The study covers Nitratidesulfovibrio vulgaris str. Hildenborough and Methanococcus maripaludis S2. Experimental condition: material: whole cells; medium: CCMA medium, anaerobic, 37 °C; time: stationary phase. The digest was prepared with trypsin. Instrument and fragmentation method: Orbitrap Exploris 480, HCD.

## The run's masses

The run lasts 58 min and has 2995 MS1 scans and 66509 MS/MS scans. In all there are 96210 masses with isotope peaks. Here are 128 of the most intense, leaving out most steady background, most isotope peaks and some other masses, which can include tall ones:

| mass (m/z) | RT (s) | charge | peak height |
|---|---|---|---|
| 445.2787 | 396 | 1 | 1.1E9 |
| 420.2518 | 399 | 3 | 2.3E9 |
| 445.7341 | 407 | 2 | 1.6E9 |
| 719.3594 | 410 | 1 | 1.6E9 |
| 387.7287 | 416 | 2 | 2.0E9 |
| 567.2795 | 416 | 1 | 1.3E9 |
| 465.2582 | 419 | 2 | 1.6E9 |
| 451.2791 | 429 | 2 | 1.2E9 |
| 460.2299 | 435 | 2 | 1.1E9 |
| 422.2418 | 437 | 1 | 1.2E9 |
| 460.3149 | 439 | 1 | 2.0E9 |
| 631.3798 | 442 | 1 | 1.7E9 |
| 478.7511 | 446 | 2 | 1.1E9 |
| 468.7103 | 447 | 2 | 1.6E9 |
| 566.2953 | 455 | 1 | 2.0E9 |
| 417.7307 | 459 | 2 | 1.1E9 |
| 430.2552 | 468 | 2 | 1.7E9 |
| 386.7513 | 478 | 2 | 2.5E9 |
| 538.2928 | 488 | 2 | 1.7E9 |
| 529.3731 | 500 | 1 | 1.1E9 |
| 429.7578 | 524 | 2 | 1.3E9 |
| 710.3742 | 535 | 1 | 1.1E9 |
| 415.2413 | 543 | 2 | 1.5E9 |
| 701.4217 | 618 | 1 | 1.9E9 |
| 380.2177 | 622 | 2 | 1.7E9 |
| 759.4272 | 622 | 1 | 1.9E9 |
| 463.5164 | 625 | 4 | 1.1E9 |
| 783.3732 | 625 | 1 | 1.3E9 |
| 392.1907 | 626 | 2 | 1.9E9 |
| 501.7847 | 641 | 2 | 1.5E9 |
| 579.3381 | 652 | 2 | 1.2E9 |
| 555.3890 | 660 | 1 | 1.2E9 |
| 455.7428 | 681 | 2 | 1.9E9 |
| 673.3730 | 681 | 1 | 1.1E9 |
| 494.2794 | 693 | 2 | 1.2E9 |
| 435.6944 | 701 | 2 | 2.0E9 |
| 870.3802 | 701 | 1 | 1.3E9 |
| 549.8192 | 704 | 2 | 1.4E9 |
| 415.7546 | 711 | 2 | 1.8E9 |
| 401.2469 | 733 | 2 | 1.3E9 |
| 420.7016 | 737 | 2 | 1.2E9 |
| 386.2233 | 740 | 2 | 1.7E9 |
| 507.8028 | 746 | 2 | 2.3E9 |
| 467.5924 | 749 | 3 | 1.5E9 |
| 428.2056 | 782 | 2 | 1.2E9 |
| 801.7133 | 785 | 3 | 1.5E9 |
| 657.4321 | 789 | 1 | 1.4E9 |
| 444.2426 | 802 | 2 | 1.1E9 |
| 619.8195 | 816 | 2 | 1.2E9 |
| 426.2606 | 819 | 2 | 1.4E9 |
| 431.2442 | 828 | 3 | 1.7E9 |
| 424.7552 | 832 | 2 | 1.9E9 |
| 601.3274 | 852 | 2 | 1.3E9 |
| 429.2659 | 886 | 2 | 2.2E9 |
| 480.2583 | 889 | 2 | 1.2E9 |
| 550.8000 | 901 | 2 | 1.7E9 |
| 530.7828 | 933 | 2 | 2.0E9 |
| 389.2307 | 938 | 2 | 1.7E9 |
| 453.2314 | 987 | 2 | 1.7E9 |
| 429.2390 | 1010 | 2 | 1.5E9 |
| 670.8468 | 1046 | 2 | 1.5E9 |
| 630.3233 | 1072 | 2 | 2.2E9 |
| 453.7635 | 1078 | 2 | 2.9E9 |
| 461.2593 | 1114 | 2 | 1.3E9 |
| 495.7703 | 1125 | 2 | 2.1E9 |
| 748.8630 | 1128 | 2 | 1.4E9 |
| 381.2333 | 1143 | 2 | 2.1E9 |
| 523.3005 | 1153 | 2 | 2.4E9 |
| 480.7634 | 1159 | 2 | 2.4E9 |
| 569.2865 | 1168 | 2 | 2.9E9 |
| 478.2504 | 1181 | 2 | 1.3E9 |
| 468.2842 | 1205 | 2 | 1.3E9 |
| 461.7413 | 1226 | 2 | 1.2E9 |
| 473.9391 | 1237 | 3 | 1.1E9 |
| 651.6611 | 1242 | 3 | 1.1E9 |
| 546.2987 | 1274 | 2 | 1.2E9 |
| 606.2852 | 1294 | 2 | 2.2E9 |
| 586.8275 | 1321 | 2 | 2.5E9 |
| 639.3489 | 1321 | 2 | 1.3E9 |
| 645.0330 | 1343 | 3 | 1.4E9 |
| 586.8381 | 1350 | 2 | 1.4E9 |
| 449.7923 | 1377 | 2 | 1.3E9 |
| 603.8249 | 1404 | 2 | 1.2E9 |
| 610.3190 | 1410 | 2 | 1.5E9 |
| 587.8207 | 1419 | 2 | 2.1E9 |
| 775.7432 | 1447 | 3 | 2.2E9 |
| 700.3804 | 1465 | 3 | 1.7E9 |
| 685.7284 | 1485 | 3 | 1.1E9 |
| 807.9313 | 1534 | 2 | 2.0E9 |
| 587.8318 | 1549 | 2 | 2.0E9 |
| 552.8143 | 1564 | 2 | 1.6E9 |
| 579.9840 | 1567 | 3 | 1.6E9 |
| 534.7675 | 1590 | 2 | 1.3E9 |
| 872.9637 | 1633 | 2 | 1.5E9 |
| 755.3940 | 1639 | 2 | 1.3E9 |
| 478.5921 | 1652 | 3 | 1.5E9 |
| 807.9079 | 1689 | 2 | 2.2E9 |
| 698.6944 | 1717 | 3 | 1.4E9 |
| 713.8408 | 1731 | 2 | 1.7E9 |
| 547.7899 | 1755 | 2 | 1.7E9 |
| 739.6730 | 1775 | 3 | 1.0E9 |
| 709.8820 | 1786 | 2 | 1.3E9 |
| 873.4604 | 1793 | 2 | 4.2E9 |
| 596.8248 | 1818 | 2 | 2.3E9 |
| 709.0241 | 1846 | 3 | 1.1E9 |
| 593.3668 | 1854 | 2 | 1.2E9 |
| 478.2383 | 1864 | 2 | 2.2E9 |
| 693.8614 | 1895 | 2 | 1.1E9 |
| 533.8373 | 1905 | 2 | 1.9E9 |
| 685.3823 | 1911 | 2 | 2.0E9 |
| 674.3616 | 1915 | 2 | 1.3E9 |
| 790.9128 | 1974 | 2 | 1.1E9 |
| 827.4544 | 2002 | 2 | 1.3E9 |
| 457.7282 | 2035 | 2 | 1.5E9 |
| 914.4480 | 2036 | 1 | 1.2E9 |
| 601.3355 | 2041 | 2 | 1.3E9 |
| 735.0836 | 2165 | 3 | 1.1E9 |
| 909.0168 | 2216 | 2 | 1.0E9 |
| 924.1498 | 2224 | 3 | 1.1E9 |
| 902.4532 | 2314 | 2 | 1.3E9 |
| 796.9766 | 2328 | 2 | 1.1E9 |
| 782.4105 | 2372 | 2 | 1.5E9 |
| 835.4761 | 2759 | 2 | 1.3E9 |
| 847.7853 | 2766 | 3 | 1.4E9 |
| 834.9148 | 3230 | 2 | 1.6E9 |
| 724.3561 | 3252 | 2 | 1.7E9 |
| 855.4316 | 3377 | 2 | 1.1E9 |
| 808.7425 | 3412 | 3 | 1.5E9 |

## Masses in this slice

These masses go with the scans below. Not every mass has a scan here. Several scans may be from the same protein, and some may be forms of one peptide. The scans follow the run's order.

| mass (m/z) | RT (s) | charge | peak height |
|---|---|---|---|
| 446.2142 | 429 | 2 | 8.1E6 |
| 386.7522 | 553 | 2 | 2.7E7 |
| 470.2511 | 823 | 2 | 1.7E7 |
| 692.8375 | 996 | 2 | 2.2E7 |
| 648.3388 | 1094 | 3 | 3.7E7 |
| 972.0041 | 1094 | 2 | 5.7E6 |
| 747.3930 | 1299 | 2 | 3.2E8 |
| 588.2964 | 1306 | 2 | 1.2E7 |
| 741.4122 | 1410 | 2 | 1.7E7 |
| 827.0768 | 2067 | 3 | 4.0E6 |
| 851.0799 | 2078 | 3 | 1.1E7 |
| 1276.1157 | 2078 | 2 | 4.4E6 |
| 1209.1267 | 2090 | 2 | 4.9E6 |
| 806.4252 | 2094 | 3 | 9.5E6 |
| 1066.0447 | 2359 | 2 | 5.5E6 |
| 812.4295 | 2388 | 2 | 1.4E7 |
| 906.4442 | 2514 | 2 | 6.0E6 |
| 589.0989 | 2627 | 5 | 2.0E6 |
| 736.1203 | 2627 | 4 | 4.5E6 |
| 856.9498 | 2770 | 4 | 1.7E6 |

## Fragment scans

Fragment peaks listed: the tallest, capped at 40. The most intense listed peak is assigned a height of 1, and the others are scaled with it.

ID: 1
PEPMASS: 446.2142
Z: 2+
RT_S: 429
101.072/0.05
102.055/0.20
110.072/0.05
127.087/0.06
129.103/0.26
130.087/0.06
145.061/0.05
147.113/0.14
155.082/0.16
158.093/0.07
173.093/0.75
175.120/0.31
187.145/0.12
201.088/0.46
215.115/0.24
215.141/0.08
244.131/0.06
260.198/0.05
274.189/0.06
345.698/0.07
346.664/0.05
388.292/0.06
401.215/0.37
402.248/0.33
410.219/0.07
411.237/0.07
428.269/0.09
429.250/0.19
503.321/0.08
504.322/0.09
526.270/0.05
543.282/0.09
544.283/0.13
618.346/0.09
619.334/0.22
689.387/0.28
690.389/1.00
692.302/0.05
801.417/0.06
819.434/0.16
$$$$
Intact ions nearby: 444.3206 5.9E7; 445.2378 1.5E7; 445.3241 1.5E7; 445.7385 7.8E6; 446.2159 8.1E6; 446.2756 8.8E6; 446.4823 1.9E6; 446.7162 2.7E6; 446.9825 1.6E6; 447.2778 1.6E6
Assigned peaks:
175.120: y1 +R
274.189: y2 +V
145.061: b2 +SG
158.093: y1-NH3
244.131: y4-NH3^2+
101.072: Imm-Q
102.055: Imm-E
Suggested sequence: SGQDTEVR
Reliability: 90%
From: Leucine-binding protein domain-containing protein (DVU_0810, Q72DW9, Nitratidesulfovibrio vulgaris)

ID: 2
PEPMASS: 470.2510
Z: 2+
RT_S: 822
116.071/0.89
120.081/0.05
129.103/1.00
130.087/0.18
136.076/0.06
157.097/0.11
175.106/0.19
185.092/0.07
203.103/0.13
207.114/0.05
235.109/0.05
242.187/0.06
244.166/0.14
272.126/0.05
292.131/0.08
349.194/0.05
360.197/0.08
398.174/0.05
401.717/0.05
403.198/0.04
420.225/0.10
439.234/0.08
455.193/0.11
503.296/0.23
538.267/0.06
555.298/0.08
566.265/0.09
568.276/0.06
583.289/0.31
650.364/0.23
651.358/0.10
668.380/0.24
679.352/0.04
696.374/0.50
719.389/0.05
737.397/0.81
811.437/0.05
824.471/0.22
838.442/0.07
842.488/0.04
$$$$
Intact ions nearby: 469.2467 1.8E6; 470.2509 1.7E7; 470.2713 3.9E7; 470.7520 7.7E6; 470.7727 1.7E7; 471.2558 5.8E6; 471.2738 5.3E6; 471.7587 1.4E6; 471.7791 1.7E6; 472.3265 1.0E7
Assigned peaks:
503.296: y4
650.364: y5 +F
737.397: y6 +S
838.442: y7 +T
203.103: b2 +TT
719.389: y6-H2O
360.197: y6-H2O^2+
185.092: b2-H2O
272.126: b3-H2O
175.106: a2
120.081: Imm-F
Suggested sequence: TTSFTQVR
Reliability: 99%
From: Leucine-binding protein domain-containing protein (DVU_0810, Q72DW9, Nitratidesulfovibrio vulgaris)
Likely interfering peptide: KGYAYIKP, charge 2, m/z 470.27; its peaks: y1 116.071, y2 244.166, b4 420.225, b5 583.289, b6 696.374, y7 811.437, b7 824.471

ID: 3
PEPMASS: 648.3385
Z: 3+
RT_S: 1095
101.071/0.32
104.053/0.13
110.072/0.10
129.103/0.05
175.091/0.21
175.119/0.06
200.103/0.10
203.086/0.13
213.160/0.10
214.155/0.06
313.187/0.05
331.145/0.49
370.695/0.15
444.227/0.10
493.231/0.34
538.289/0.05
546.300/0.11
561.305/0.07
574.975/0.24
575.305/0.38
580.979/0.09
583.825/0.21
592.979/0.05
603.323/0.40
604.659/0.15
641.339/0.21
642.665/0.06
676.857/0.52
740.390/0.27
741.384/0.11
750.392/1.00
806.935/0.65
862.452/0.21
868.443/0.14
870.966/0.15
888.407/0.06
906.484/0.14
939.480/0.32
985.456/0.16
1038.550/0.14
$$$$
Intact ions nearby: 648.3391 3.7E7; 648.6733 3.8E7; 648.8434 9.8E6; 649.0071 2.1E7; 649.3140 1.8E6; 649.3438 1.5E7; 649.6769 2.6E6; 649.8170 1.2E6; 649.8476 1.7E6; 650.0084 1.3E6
Assigned peaks:
175.119: y1 +R
546.300: y5
603.323: y6 +G
740.390: y7 +H
370.695: y7^2+
868.443: y8 +Q
939.480: y9 +A
1038.550: y10 +V
583.825: y11^2+ +K
641.339: y12^2+ +D
676.857: y13^2+ +A
750.392: y14^2+ +F
806.935: y15^2+ +L
870.966: y16^2+ +Q
580.979: y16^3+
906.484: y17^2+ +A
604.659: y17^3+
203.086: b2 +MA
331.145: b3 +Q
444.227: b4 +L
538.289: b10^2+
741.384: y14-H2O^2+
862.452: y16-NH3^2+
175.091: a2
642.665: prec-NH3^3+
200.103: internal-AQ
313.187: internal-AQL
101.071: Imm-Q
104.053: Imm-M
110.072: Imm-H
Suggested sequence: MAQLFADKVAQHGGSVQR
Reliability: 99%
From: Leucine-binding protein domain-containing protein (DVU_0810, Q72DW9, Nitratidesulfovibrio vulgaris)

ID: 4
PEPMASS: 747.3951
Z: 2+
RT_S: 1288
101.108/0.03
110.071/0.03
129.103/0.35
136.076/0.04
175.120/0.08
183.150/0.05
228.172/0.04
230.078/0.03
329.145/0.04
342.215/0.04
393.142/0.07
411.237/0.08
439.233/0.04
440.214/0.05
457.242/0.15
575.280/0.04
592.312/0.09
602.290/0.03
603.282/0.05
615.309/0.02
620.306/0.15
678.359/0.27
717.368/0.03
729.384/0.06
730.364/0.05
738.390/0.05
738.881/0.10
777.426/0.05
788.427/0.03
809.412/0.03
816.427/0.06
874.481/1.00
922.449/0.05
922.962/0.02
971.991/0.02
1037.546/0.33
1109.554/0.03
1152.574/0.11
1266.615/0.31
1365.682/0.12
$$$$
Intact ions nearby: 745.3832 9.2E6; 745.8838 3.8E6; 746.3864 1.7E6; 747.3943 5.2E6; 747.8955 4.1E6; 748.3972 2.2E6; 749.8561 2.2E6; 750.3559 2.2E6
Assigned peaks:
175.120: y1 +R
678.359: y6
777.426: y7 +V
874.481: y8 +P
1037.546: y9 +Y
1152.574: y10 +D
1266.615: y11 +N
1365.682: y12 +V
228.172: b2 +KV
342.215: b3 +N
457.242: b4 +D
620.306: b5 +Y
816.427: b7 +PV
439.233: b4-H2O
440.214: b4-NH3
602.290: b5-H2O
603.282: b5-NH3
101.108: a1
592.312: a5
738.390: prec-H2O^2+
738.881: prec-NH3^2+
230.078: internal-ND
329.145: internal-VND
393.142: internal-NDY
136.076: Imm-Y
Suggested sequence: KVNDYPVPSATFR
Reliability: 99%
From: Leucine-binding protein domain-containing protein (DVU_0810, Q72DW9, Nitratidesulfovibrio vulgaris)

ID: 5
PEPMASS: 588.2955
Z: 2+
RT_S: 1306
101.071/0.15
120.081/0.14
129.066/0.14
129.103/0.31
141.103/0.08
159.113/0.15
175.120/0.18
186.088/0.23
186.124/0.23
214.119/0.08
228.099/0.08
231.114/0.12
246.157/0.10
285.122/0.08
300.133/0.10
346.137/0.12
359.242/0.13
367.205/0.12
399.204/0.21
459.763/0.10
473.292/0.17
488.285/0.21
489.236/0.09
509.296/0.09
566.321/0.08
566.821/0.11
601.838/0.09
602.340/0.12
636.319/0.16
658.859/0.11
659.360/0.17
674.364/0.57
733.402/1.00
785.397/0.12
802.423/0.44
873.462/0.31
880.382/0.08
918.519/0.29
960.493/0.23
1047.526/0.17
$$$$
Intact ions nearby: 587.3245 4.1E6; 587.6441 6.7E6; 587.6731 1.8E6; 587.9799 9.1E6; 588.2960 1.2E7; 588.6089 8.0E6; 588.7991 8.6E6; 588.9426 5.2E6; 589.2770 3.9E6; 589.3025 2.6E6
Assigned peaks:
175.120: y1 +R
246.157: y2 +A
359.242: y3 +L
488.285: y4 +E
674.364: y5 +W
802.423: y6 +Q
873.462: y7 +A
960.493: y8 +S
1047.526: y9 +S
129.066: b2 +GA
785.397: y6-NH3
285.122: b4-H2O
101.071: a2
Suggested sequence: GASSAQWELAR
Reliability: 99%
From: Leucine-binding protein domain-containing protein (DVU_0810, Q72DW9, Nitratidesulfovibrio vulgaris)

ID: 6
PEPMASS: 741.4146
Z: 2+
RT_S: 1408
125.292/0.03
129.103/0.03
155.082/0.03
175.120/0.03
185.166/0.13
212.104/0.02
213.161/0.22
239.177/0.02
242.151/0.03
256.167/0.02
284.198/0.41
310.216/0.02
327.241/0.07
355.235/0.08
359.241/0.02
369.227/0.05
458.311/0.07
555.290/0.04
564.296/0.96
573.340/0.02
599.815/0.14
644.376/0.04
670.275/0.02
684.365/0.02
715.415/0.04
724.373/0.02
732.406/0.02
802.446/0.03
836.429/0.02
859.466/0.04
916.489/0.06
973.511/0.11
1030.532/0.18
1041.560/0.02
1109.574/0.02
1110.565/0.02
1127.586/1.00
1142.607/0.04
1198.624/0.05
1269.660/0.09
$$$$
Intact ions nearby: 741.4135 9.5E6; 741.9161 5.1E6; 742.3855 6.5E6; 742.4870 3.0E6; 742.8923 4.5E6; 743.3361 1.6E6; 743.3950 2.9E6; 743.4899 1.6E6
Assigned peaks:
175.120: y1 +R
359.241: y3 +LA
458.311: y4 +V
573.340: y5 +D
644.376: y6 +A
715.415: y7 +A
802.446: y8 +S
859.466: y9 +G
916.489: y10 +G
973.511: y11 +G
1030.532: y12 +G
1127.586: y13 +P
564.296: y13^2+
1198.624: y14 +A
599.815: y14^2+
1269.660: y15 +A
213.161: b2 +LV
284.198: b3 +A
355.235: b4 +A
1109.574: y13-H2O
1110.565: y13-NH3
555.290: y13-H2O^2+
185.166: a2
327.241: a4
732.406: prec-H2O^2+
155.082: internal-PG
212.104: internal-PGG
242.151: internal-VAA
Suggested sequence: LVAAPGGGGSAADVLAR
Reliability: 99%
From: Leucine-binding protein domain-containing protein (DVU_0810, Q72DW9, Nitratidesulfovibrio vulgaris)

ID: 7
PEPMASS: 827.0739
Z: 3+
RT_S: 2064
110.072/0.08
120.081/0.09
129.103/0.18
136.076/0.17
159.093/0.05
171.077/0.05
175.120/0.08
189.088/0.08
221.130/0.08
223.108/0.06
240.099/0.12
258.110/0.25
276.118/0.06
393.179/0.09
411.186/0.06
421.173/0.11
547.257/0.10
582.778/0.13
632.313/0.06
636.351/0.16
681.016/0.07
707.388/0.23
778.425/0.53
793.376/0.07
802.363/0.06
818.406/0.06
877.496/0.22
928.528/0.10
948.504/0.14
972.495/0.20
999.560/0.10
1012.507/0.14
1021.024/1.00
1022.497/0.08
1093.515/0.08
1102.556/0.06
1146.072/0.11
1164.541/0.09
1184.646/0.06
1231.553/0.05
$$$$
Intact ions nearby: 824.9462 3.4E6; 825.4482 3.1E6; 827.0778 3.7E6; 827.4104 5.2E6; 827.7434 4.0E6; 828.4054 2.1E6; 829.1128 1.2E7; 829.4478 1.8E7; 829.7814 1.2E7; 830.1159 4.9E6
Assigned peaks:
175.120: y1 +R
636.351: y6
707.388: y7 +A
778.425: y8 +A
877.496: y9 +V
972.495: y18^2+
1021.024: y19^2+ +P
1102.556: y20^2+ +Y
1146.072: y21^2+ +S
189.088: b2 +ST
276.118: b3 +S
1012.507: y19-NH3^2+
171.077: b2-H2O
258.110: b3-H2O
421.173: b4-H2O
120.081: Imm-F
136.076: Imm-Y
159.093: Imm-W
Suggested sequence: STSYPPSRPEEWNAVAASFVGAR
Reliability: 90%
From: Leucine-binding protein domain-containing protein (DVU_0810, Q72DW9, Nitratidesulfovibrio vulgaris)

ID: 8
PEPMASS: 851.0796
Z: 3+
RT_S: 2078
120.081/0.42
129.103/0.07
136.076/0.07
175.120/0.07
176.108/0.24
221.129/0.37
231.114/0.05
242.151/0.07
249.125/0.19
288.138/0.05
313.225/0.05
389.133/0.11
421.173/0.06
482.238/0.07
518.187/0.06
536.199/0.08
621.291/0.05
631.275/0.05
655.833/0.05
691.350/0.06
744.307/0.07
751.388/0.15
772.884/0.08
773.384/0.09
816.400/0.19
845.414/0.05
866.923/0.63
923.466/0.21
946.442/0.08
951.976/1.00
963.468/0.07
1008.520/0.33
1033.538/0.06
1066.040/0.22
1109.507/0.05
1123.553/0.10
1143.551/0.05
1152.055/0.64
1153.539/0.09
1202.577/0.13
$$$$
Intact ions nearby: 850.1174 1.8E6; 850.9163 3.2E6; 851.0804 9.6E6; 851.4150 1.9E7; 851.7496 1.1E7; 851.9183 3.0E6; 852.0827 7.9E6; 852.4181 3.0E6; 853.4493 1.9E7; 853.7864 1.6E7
Assigned peaks:
175.120: y1 +R
751.388: y6
963.468: y8 +PD
482.238: y8^2+
655.833: y11^2+ +ALY
691.350: y12^2+ +A
772.884: y13^2+ +Y
816.400: y14^2+ +S
866.923: y15^2+ +T
923.466: y16^2+ +I
951.976: y17^2+ +G
1008.520: y18^2+ +L
1066.040: y19^2+ +D
1123.553: y20^2+ +D
1152.055: y21^2+ +G
1202.577: y22^2+ +T
249.125: b2 +FT
421.173: b4 +GD
536.199: b5 +D
946.442: y8-NH3
1109.507: y9-NH3
1143.551: y21-NH3^2+
231.114: b2-H2O
288.138: b3-H2O
518.187: b5-H2O
631.275: b6-H2O
221.129: a2
389.133: internal-TGDD
120.081: Imm-F
136.076: Imm-Y
773.384: y13^2+ 13C
Suggested sequence: FTGDDLGITSYAALYPDEAYGRR
Reliability: 99%
From: Leucine-binding protein domain-containing protein (DVU_0810, Q72DW9, Nitratidesulfovibrio vulgaris)

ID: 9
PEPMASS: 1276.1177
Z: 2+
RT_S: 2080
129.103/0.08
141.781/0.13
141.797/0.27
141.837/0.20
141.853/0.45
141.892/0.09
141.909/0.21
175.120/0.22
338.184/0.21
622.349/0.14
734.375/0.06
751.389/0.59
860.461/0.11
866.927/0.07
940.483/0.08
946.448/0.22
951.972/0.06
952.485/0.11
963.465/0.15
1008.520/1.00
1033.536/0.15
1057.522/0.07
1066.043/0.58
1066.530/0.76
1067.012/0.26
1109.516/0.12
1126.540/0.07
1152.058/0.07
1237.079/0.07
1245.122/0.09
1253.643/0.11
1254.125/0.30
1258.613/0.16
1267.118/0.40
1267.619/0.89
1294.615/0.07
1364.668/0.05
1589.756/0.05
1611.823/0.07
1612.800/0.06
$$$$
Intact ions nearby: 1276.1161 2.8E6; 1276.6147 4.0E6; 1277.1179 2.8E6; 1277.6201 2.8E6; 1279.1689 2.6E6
The same neutral mass as scan 8, at another charge and at about the same time. Recurring here: that scan's y1, y6, y8, y15^2+, y17^2+, y18^2+, y19^2+ and y21^2+.
Assigned peaks:
175.120: y1 +R
622.349: y5
751.389: y6 +E
963.465: y8 +PD
1126.540: y9 +Y
866.927: y15^2+
951.972: y17^2+ +GI
1008.520: y18^2+ +L
1066.043: y19^2+ +D
1152.058: y21^2+ +GD
734.375: y6-NH3
946.448: y8-NH3
1109.516: y9-NH3
1364.668: y12-NH3
1057.522: y19-NH3^2+
1294.615: b13-H2O
1267.118: prec-H2O^2+
1267.619: prec-NH3^2+
Suggested sequence: FTGDDLGITSYAALYPDEAYGRR
Reliability: 90%
From: Leucine-binding protein domain-containing protein (DVU_0810, Q72DW9, Nitratidesulfovibrio vulgaris)

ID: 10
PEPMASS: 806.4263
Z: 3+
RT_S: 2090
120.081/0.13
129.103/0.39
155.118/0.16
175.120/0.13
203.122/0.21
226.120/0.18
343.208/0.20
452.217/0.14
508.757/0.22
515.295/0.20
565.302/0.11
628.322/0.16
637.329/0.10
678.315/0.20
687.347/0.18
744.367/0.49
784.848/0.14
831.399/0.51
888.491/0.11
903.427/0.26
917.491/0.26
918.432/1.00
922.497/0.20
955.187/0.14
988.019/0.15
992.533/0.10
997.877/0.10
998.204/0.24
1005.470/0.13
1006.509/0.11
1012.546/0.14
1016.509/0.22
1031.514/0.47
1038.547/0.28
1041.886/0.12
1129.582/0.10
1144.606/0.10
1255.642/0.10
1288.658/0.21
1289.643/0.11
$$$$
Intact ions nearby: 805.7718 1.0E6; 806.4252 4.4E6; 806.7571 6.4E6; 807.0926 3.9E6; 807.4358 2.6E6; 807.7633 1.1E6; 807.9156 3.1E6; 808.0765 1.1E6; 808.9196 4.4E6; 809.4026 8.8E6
Assigned peaks:
175.120: y1 +R
343.208: y3 +PA
515.295: y5 +TA
687.347: y7 +GD
744.367: y8 +G
831.399: y9 +S
918.432: y10 +S
1031.514: y11 +L
1144.606: y12 +L
1288.658: y14 +GS
678.315: b6
903.427: b8 +PQ
452.217: b8^2+
1016.509: b9 +L
508.757: b9^2+
1129.582: b10 +L
565.302: b10^2+
637.329: b12^2+ +GS
1255.642: b12-H2O
628.322: b12-H2O^2+
226.120: internal-PQ
120.081: Imm-F
Suggested sequence: SAKFEDPQLLGSLLSSGGDTAPAR
Reliability: 90%
From: Leucine-binding protein domain-containing protein (DVU_0810, Q72DW9, Nitratidesulfovibrio vulgaris)

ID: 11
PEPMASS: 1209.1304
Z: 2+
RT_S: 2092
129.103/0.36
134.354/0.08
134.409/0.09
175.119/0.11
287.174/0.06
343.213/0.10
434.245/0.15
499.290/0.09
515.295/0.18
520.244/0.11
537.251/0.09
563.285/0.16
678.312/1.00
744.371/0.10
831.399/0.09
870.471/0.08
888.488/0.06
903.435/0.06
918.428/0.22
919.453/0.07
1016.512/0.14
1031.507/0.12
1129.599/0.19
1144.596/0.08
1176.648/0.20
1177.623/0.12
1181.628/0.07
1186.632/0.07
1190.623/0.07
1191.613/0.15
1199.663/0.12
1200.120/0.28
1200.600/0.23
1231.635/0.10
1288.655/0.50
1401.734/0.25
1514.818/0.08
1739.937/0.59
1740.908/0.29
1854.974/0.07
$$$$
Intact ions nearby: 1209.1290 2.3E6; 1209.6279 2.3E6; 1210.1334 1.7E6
The same neutral mass as scan 10, in a different charge state and at about the same time. Shared peaks include scan 10's y3, y5, y8, y9, y10, y11, y12 and y14.
Assigned peaks:
175.119: y1 +R
343.213: y3 +PA
515.295: y5 +TA
744.371: y8 +GGD
831.399: y9 +S
918.428: y10 +S
1031.507: y11 +L
1144.596: y12 +L
1231.635: y13 +S
1288.655: y14 +G
1401.734: y15 +L
1514.818: y16 +L
1739.937: y18 +PQ
870.471: y18^2+
1854.974: y19 +D
287.174: b3 +SAK
434.245: b4 +F
563.285: b5 +E
678.312: b6 +D
903.435: b8 +PQ
1016.512: b9 +L
1129.599: b10 +L
1186.632: b11 +G
919.453: y19-NH3^2+
1200.120: prec-H2O^2+
1200.600: prec-NH3^2+
520.244: internal-KFED
Suggested sequence: SAKFEDPQLLGSLLSSGGDTAPAR
Reliability: 99%
From: Leucine-binding protein domain-containing protein (DVU_0810, Q72DW9, Nitratidesulfovibrio vulgaris)

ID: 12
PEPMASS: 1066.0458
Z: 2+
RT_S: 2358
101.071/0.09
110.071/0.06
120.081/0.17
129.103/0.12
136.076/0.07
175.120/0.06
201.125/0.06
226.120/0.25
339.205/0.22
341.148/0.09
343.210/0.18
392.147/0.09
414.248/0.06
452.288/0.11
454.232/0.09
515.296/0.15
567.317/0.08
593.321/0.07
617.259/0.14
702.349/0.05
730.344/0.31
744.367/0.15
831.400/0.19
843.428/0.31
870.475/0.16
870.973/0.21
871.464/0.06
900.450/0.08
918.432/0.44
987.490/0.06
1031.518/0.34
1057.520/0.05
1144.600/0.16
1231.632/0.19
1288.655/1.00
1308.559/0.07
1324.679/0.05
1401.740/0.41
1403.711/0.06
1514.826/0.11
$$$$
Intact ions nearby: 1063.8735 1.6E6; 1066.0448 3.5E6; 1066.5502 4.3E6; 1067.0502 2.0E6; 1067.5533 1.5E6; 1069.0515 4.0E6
Against scan 11, the neutral mass is about 286.17 Da lighter. The peaks in common include that scan's y10, y11, y12, y13, y14, y15, y16 and y18^2+. Shifted by that mass: scan 11's b6 to 392.147 (b3 here), b8 to 617.259 (b5 here), b9 to 730.344 (b6 here), b10 to 843.428 (b7 here), b11 to 900.450 (b8 here).
Assigned peaks:
175.120: y1 +R
343.210: y3 +PA
414.248: y4 +A
515.296: y5 +T
744.367: y8 +GGD
831.400: y9 +S
918.432: y10 +S
1031.518: y11 +L
1144.600: y12 +L
1231.632: y13 +S
1288.655: y14 +G
1401.740: y15 +L
1514.826: y16 +L
870.475: y18^2+ +PQ
392.147: b3 +FED
617.259: b5 +PQ
730.344: b6 +L
843.428: b7 +L
900.450: b8 +G
987.490: b9 +S
702.349: a6
1057.520: prec-NH3^2+
201.125: internal-SL
226.120: internal-PQ
339.205: internal-PQL
341.148: internal-DPQ
452.288: internal-PQLL
454.232: internal-DPQL
101.071: Imm-Q
120.081: Imm-F
870.973: y18^2+ 13C
Suggested sequence: FEDPQLLGSLLSSGGDTAPAR
Reliability: 99%
From: Leucine-binding protein domain-containing protein (DVU_0810, Q72DW9, Nitratidesulfovibrio vulgaris)

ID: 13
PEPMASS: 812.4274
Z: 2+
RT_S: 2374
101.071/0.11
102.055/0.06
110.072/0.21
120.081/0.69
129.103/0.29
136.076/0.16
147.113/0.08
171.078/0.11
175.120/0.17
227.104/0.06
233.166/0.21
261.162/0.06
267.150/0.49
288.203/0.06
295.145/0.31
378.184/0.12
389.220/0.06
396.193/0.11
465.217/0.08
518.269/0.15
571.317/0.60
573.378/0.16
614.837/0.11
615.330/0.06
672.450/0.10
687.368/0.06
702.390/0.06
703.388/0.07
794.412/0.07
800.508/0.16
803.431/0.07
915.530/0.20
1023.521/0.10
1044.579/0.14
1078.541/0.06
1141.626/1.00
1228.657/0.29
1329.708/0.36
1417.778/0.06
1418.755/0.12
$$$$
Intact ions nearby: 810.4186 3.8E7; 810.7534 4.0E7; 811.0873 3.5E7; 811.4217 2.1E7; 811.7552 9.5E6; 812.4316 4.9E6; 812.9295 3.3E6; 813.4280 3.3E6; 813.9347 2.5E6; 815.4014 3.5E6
Assigned peaks:
175.120: y1 +R
288.203: y2 +L
573.378: y5 +TAL
672.450: y6 +V
800.508: y7 +Q
915.530: y8 +D
1044.579: y9 +E
1141.626: y10 +P
571.317: y10^2+
1228.657: y11 +S
614.837: y11^2+
1329.708: y12 +T
295.145: b2 +FF
396.193: b3 +T
378.184: b3-H2O
465.217: b4-H2O
267.150: a2
803.431: prec-H2O^2+
227.104: internal-PE
101.071: Imm-Q
102.055: Imm-E
120.081: Imm-F
Suggested sequence: FFTSPEDQVTALLR
Reliability: 99%
From: Leucine-binding protein domain-containing protein (DVU_0810, Q72DW9, Nitratidesulfovibrio vulgaris)

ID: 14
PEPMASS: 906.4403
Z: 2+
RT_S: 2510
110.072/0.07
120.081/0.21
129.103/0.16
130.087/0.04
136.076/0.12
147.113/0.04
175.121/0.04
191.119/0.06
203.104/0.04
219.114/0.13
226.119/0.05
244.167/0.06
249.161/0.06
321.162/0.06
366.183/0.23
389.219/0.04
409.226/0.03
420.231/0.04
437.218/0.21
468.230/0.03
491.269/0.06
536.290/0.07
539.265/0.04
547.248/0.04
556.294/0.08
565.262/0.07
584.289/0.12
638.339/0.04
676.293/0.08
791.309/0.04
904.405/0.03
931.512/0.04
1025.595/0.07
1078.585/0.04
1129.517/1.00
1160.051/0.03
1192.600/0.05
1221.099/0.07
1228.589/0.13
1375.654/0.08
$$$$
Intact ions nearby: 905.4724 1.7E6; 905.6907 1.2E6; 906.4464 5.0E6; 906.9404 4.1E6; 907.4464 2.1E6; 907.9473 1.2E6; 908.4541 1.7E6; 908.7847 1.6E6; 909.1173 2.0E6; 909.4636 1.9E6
Assigned peaks:
175.121: y1 +R
547.248: y5
676.293: y6 +E
904.405: y8 +LD
1129.517: y10 +PQ
565.262: y10^2+
1228.589: y11 +V
1375.654: y12 +F
219.114: b2 +AF
366.183: b3 +F
437.218: b4 +A
584.289: b5 +F
191.119: a2
409.226: a4
556.294: a5
226.119: internal-PQ
120.081: Imm-F
Suggested sequence: AFFAFVPQLDEGEEGR
Reliability: 99%
From: Leucine-binding protein domain-containing protein (DVU_0810, Q72DW9, Nitratidesulfovibrio vulgaris)

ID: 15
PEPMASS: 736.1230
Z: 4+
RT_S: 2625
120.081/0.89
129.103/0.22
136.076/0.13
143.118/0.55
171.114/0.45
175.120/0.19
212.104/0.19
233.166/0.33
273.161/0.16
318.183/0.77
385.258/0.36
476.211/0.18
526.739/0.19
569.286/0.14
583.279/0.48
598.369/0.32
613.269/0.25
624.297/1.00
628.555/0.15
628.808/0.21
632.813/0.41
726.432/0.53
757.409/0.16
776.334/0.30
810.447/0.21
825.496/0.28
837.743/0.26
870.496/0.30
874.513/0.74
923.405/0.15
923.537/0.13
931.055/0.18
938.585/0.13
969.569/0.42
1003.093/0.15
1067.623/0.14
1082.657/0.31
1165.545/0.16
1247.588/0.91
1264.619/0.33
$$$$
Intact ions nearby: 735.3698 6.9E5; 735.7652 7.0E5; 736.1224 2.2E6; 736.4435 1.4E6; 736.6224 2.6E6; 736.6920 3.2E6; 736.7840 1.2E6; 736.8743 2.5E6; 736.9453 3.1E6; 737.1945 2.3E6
Assigned peaks:
175.120: y1 +R
476.211: y4 +GED
613.269: y5 +H
776.334: y6 +Y
923.405: y7 +F
1247.588: y10 +PNL
624.297: y10^2+
837.743: y21^3+
171.114: b2 +AV
318.183: b3 +F
143.118: a2
212.104: internal-PN
583.279: internal-WKHM
120.081: Imm-F
136.076: Imm-Y
Suggested sequence: AVFLPDGWKHMEALVPNLFYHGEDR
Reliability: 90%
From: Leucine-binding protein domain-containing protein (DVU_0810, Q72DW9, Nitratidesulfovibrio vulgaris)
Likely interfering peptide: LKEVADTIVIIPNDKLLEIVQNVPLR, charge 4, m/z 736.44; its peaks: y3 385.258, y5 598.369, y6 726.432, b7 757.409, y7 825.496, b8 870.496, y8 938.585, b9 969.569, y9 1067.623, b10 1082.657

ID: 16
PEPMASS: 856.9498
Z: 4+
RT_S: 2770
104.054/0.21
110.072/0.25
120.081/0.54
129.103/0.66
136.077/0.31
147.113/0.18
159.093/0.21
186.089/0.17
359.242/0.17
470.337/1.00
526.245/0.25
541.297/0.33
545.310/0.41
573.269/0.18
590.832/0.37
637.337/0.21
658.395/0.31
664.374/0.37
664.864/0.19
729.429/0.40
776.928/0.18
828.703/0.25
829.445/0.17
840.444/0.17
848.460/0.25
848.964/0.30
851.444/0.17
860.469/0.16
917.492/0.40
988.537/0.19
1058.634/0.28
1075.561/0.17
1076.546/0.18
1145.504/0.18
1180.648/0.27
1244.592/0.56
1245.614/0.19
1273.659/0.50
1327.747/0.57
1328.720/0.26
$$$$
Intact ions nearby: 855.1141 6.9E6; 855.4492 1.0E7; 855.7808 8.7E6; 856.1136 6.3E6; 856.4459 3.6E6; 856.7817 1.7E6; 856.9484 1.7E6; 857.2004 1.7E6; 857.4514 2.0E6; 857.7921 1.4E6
Assigned peaks:
359.242: y3 +ALR
545.310: y5 +AD
658.395: y6 +L
729.429: y7 +A
860.469: y8 +M
917.492: y9 +G
988.537: y10 +A
1075.561: y11 +S
1273.659: y13 +PT
637.337: y13^2+
840.444: b7
541.297: b10^2+ +GLA
1180.648: b11 +V
590.832: b11^2+
1327.747: b12 +F
664.374: b12^2+
776.928: b15^2+ +PGA
1076.546: b20^2+
526.245: internal-PGAWN
104.054: Imm-M
110.072: Imm-H
120.081: Imm-F
159.093: Imm-W
Suggested sequence: KVDVHNFGLAVFPGAWNPTTPTSAGMALADALR
Reliability: 90%
From: Leucine-binding protein domain-containing protein (DVU_0810, Q72DW9, Nitratidesulfovibrio vulgaris)

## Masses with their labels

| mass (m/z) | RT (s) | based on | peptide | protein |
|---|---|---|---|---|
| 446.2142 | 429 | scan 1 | SGQDTEVR | Leucine-binding protein domain-containing protein (Q72DW9) |
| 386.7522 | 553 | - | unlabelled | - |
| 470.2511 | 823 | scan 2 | TTSFTQVR | Leucine-binding protein domain-containing protein (Q72DW9) |
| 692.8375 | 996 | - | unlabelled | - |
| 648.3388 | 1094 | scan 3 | MAQLFADKVAQHGGSVQR | Leucine-binding protein domain-containing protein (Q72DW9) |
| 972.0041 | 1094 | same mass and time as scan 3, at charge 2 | MAQLFADKVAQHGGSVQR | Leucine-binding protein domain-containing protein (Q72DW9) |
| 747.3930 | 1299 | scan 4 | KVNDYPVPSATFR | Leucine-binding protein domain-containing protein (Q72DW9) |
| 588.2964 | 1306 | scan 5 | GASSAQWELAR | Leucine-binding protein domain-containing protein (Q72DW9) |
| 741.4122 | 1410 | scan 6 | LVAAPGGGGSAADVLAR | Leucine-binding protein domain-containing protein (Q72DW9) |
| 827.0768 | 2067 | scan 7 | STSYPPSRPEEWNAVAASFVGAR | Leucine-binding protein domain-containing protein (Q72DW9) |
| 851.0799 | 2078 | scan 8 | FTGDDLGITSYAALYPDEAYGRR | Leucine-binding protein domain-containing protein (Q72DW9) |
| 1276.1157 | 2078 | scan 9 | FTGDDLGITSYAALYPDEAYGRR | Leucine-binding protein domain-containing protein (Q72DW9) |
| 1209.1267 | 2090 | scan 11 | SAKFEDPQLLGSLLSSGGDTAPAR | Leucine-binding protein domain-containing protein (Q72DW9) |
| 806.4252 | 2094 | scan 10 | SAKFEDPQLLGSLLSSGGDTAPAR | Leucine-binding protein domain-containing protein (Q72DW9) |
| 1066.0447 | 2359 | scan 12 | FEDPQLLGSLLSSGGDTAPAR | Leucine-binding protein domain-containing protein (Q72DW9) |
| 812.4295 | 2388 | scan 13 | FFTSPEDQVTALLR | Leucine-binding protein domain-containing protein (Q72DW9) |
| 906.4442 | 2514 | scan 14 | AFFAFVPQLDEGEEGR | Leucine-binding protein domain-containing protein (Q72DW9) |
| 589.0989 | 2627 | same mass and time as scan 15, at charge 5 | AVFLPDGWKHMEALVPNLFYHGEDR | Leucine-binding protein domain-containing protein (Q72DW9) |
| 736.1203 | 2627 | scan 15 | AVFLPDGWKHMEALVPNLFYHGEDR | Leucine-binding protein domain-containing protein (Q72DW9) |
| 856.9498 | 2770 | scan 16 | KVDVHNFGLAVFPGAWNPTTPTSAGMALADALR | Leucine-binding protein domain-containing protein (Q72DW9) |

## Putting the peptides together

- Scans 1, 2, 3, 4, 5, 6, 7, 8, 9, 10, 11, 12, 13, 14, 15 and 16: 14 peptides of Leucine-binding protein domain-containing protein (DVU_0810, Q72DW9, Nitratidesulfovibrio vulgaris). These scans cover residues 268-284, 288-311, 333-351, 380-387, 396-411, 416-531 and 549-581 of its 686 residues.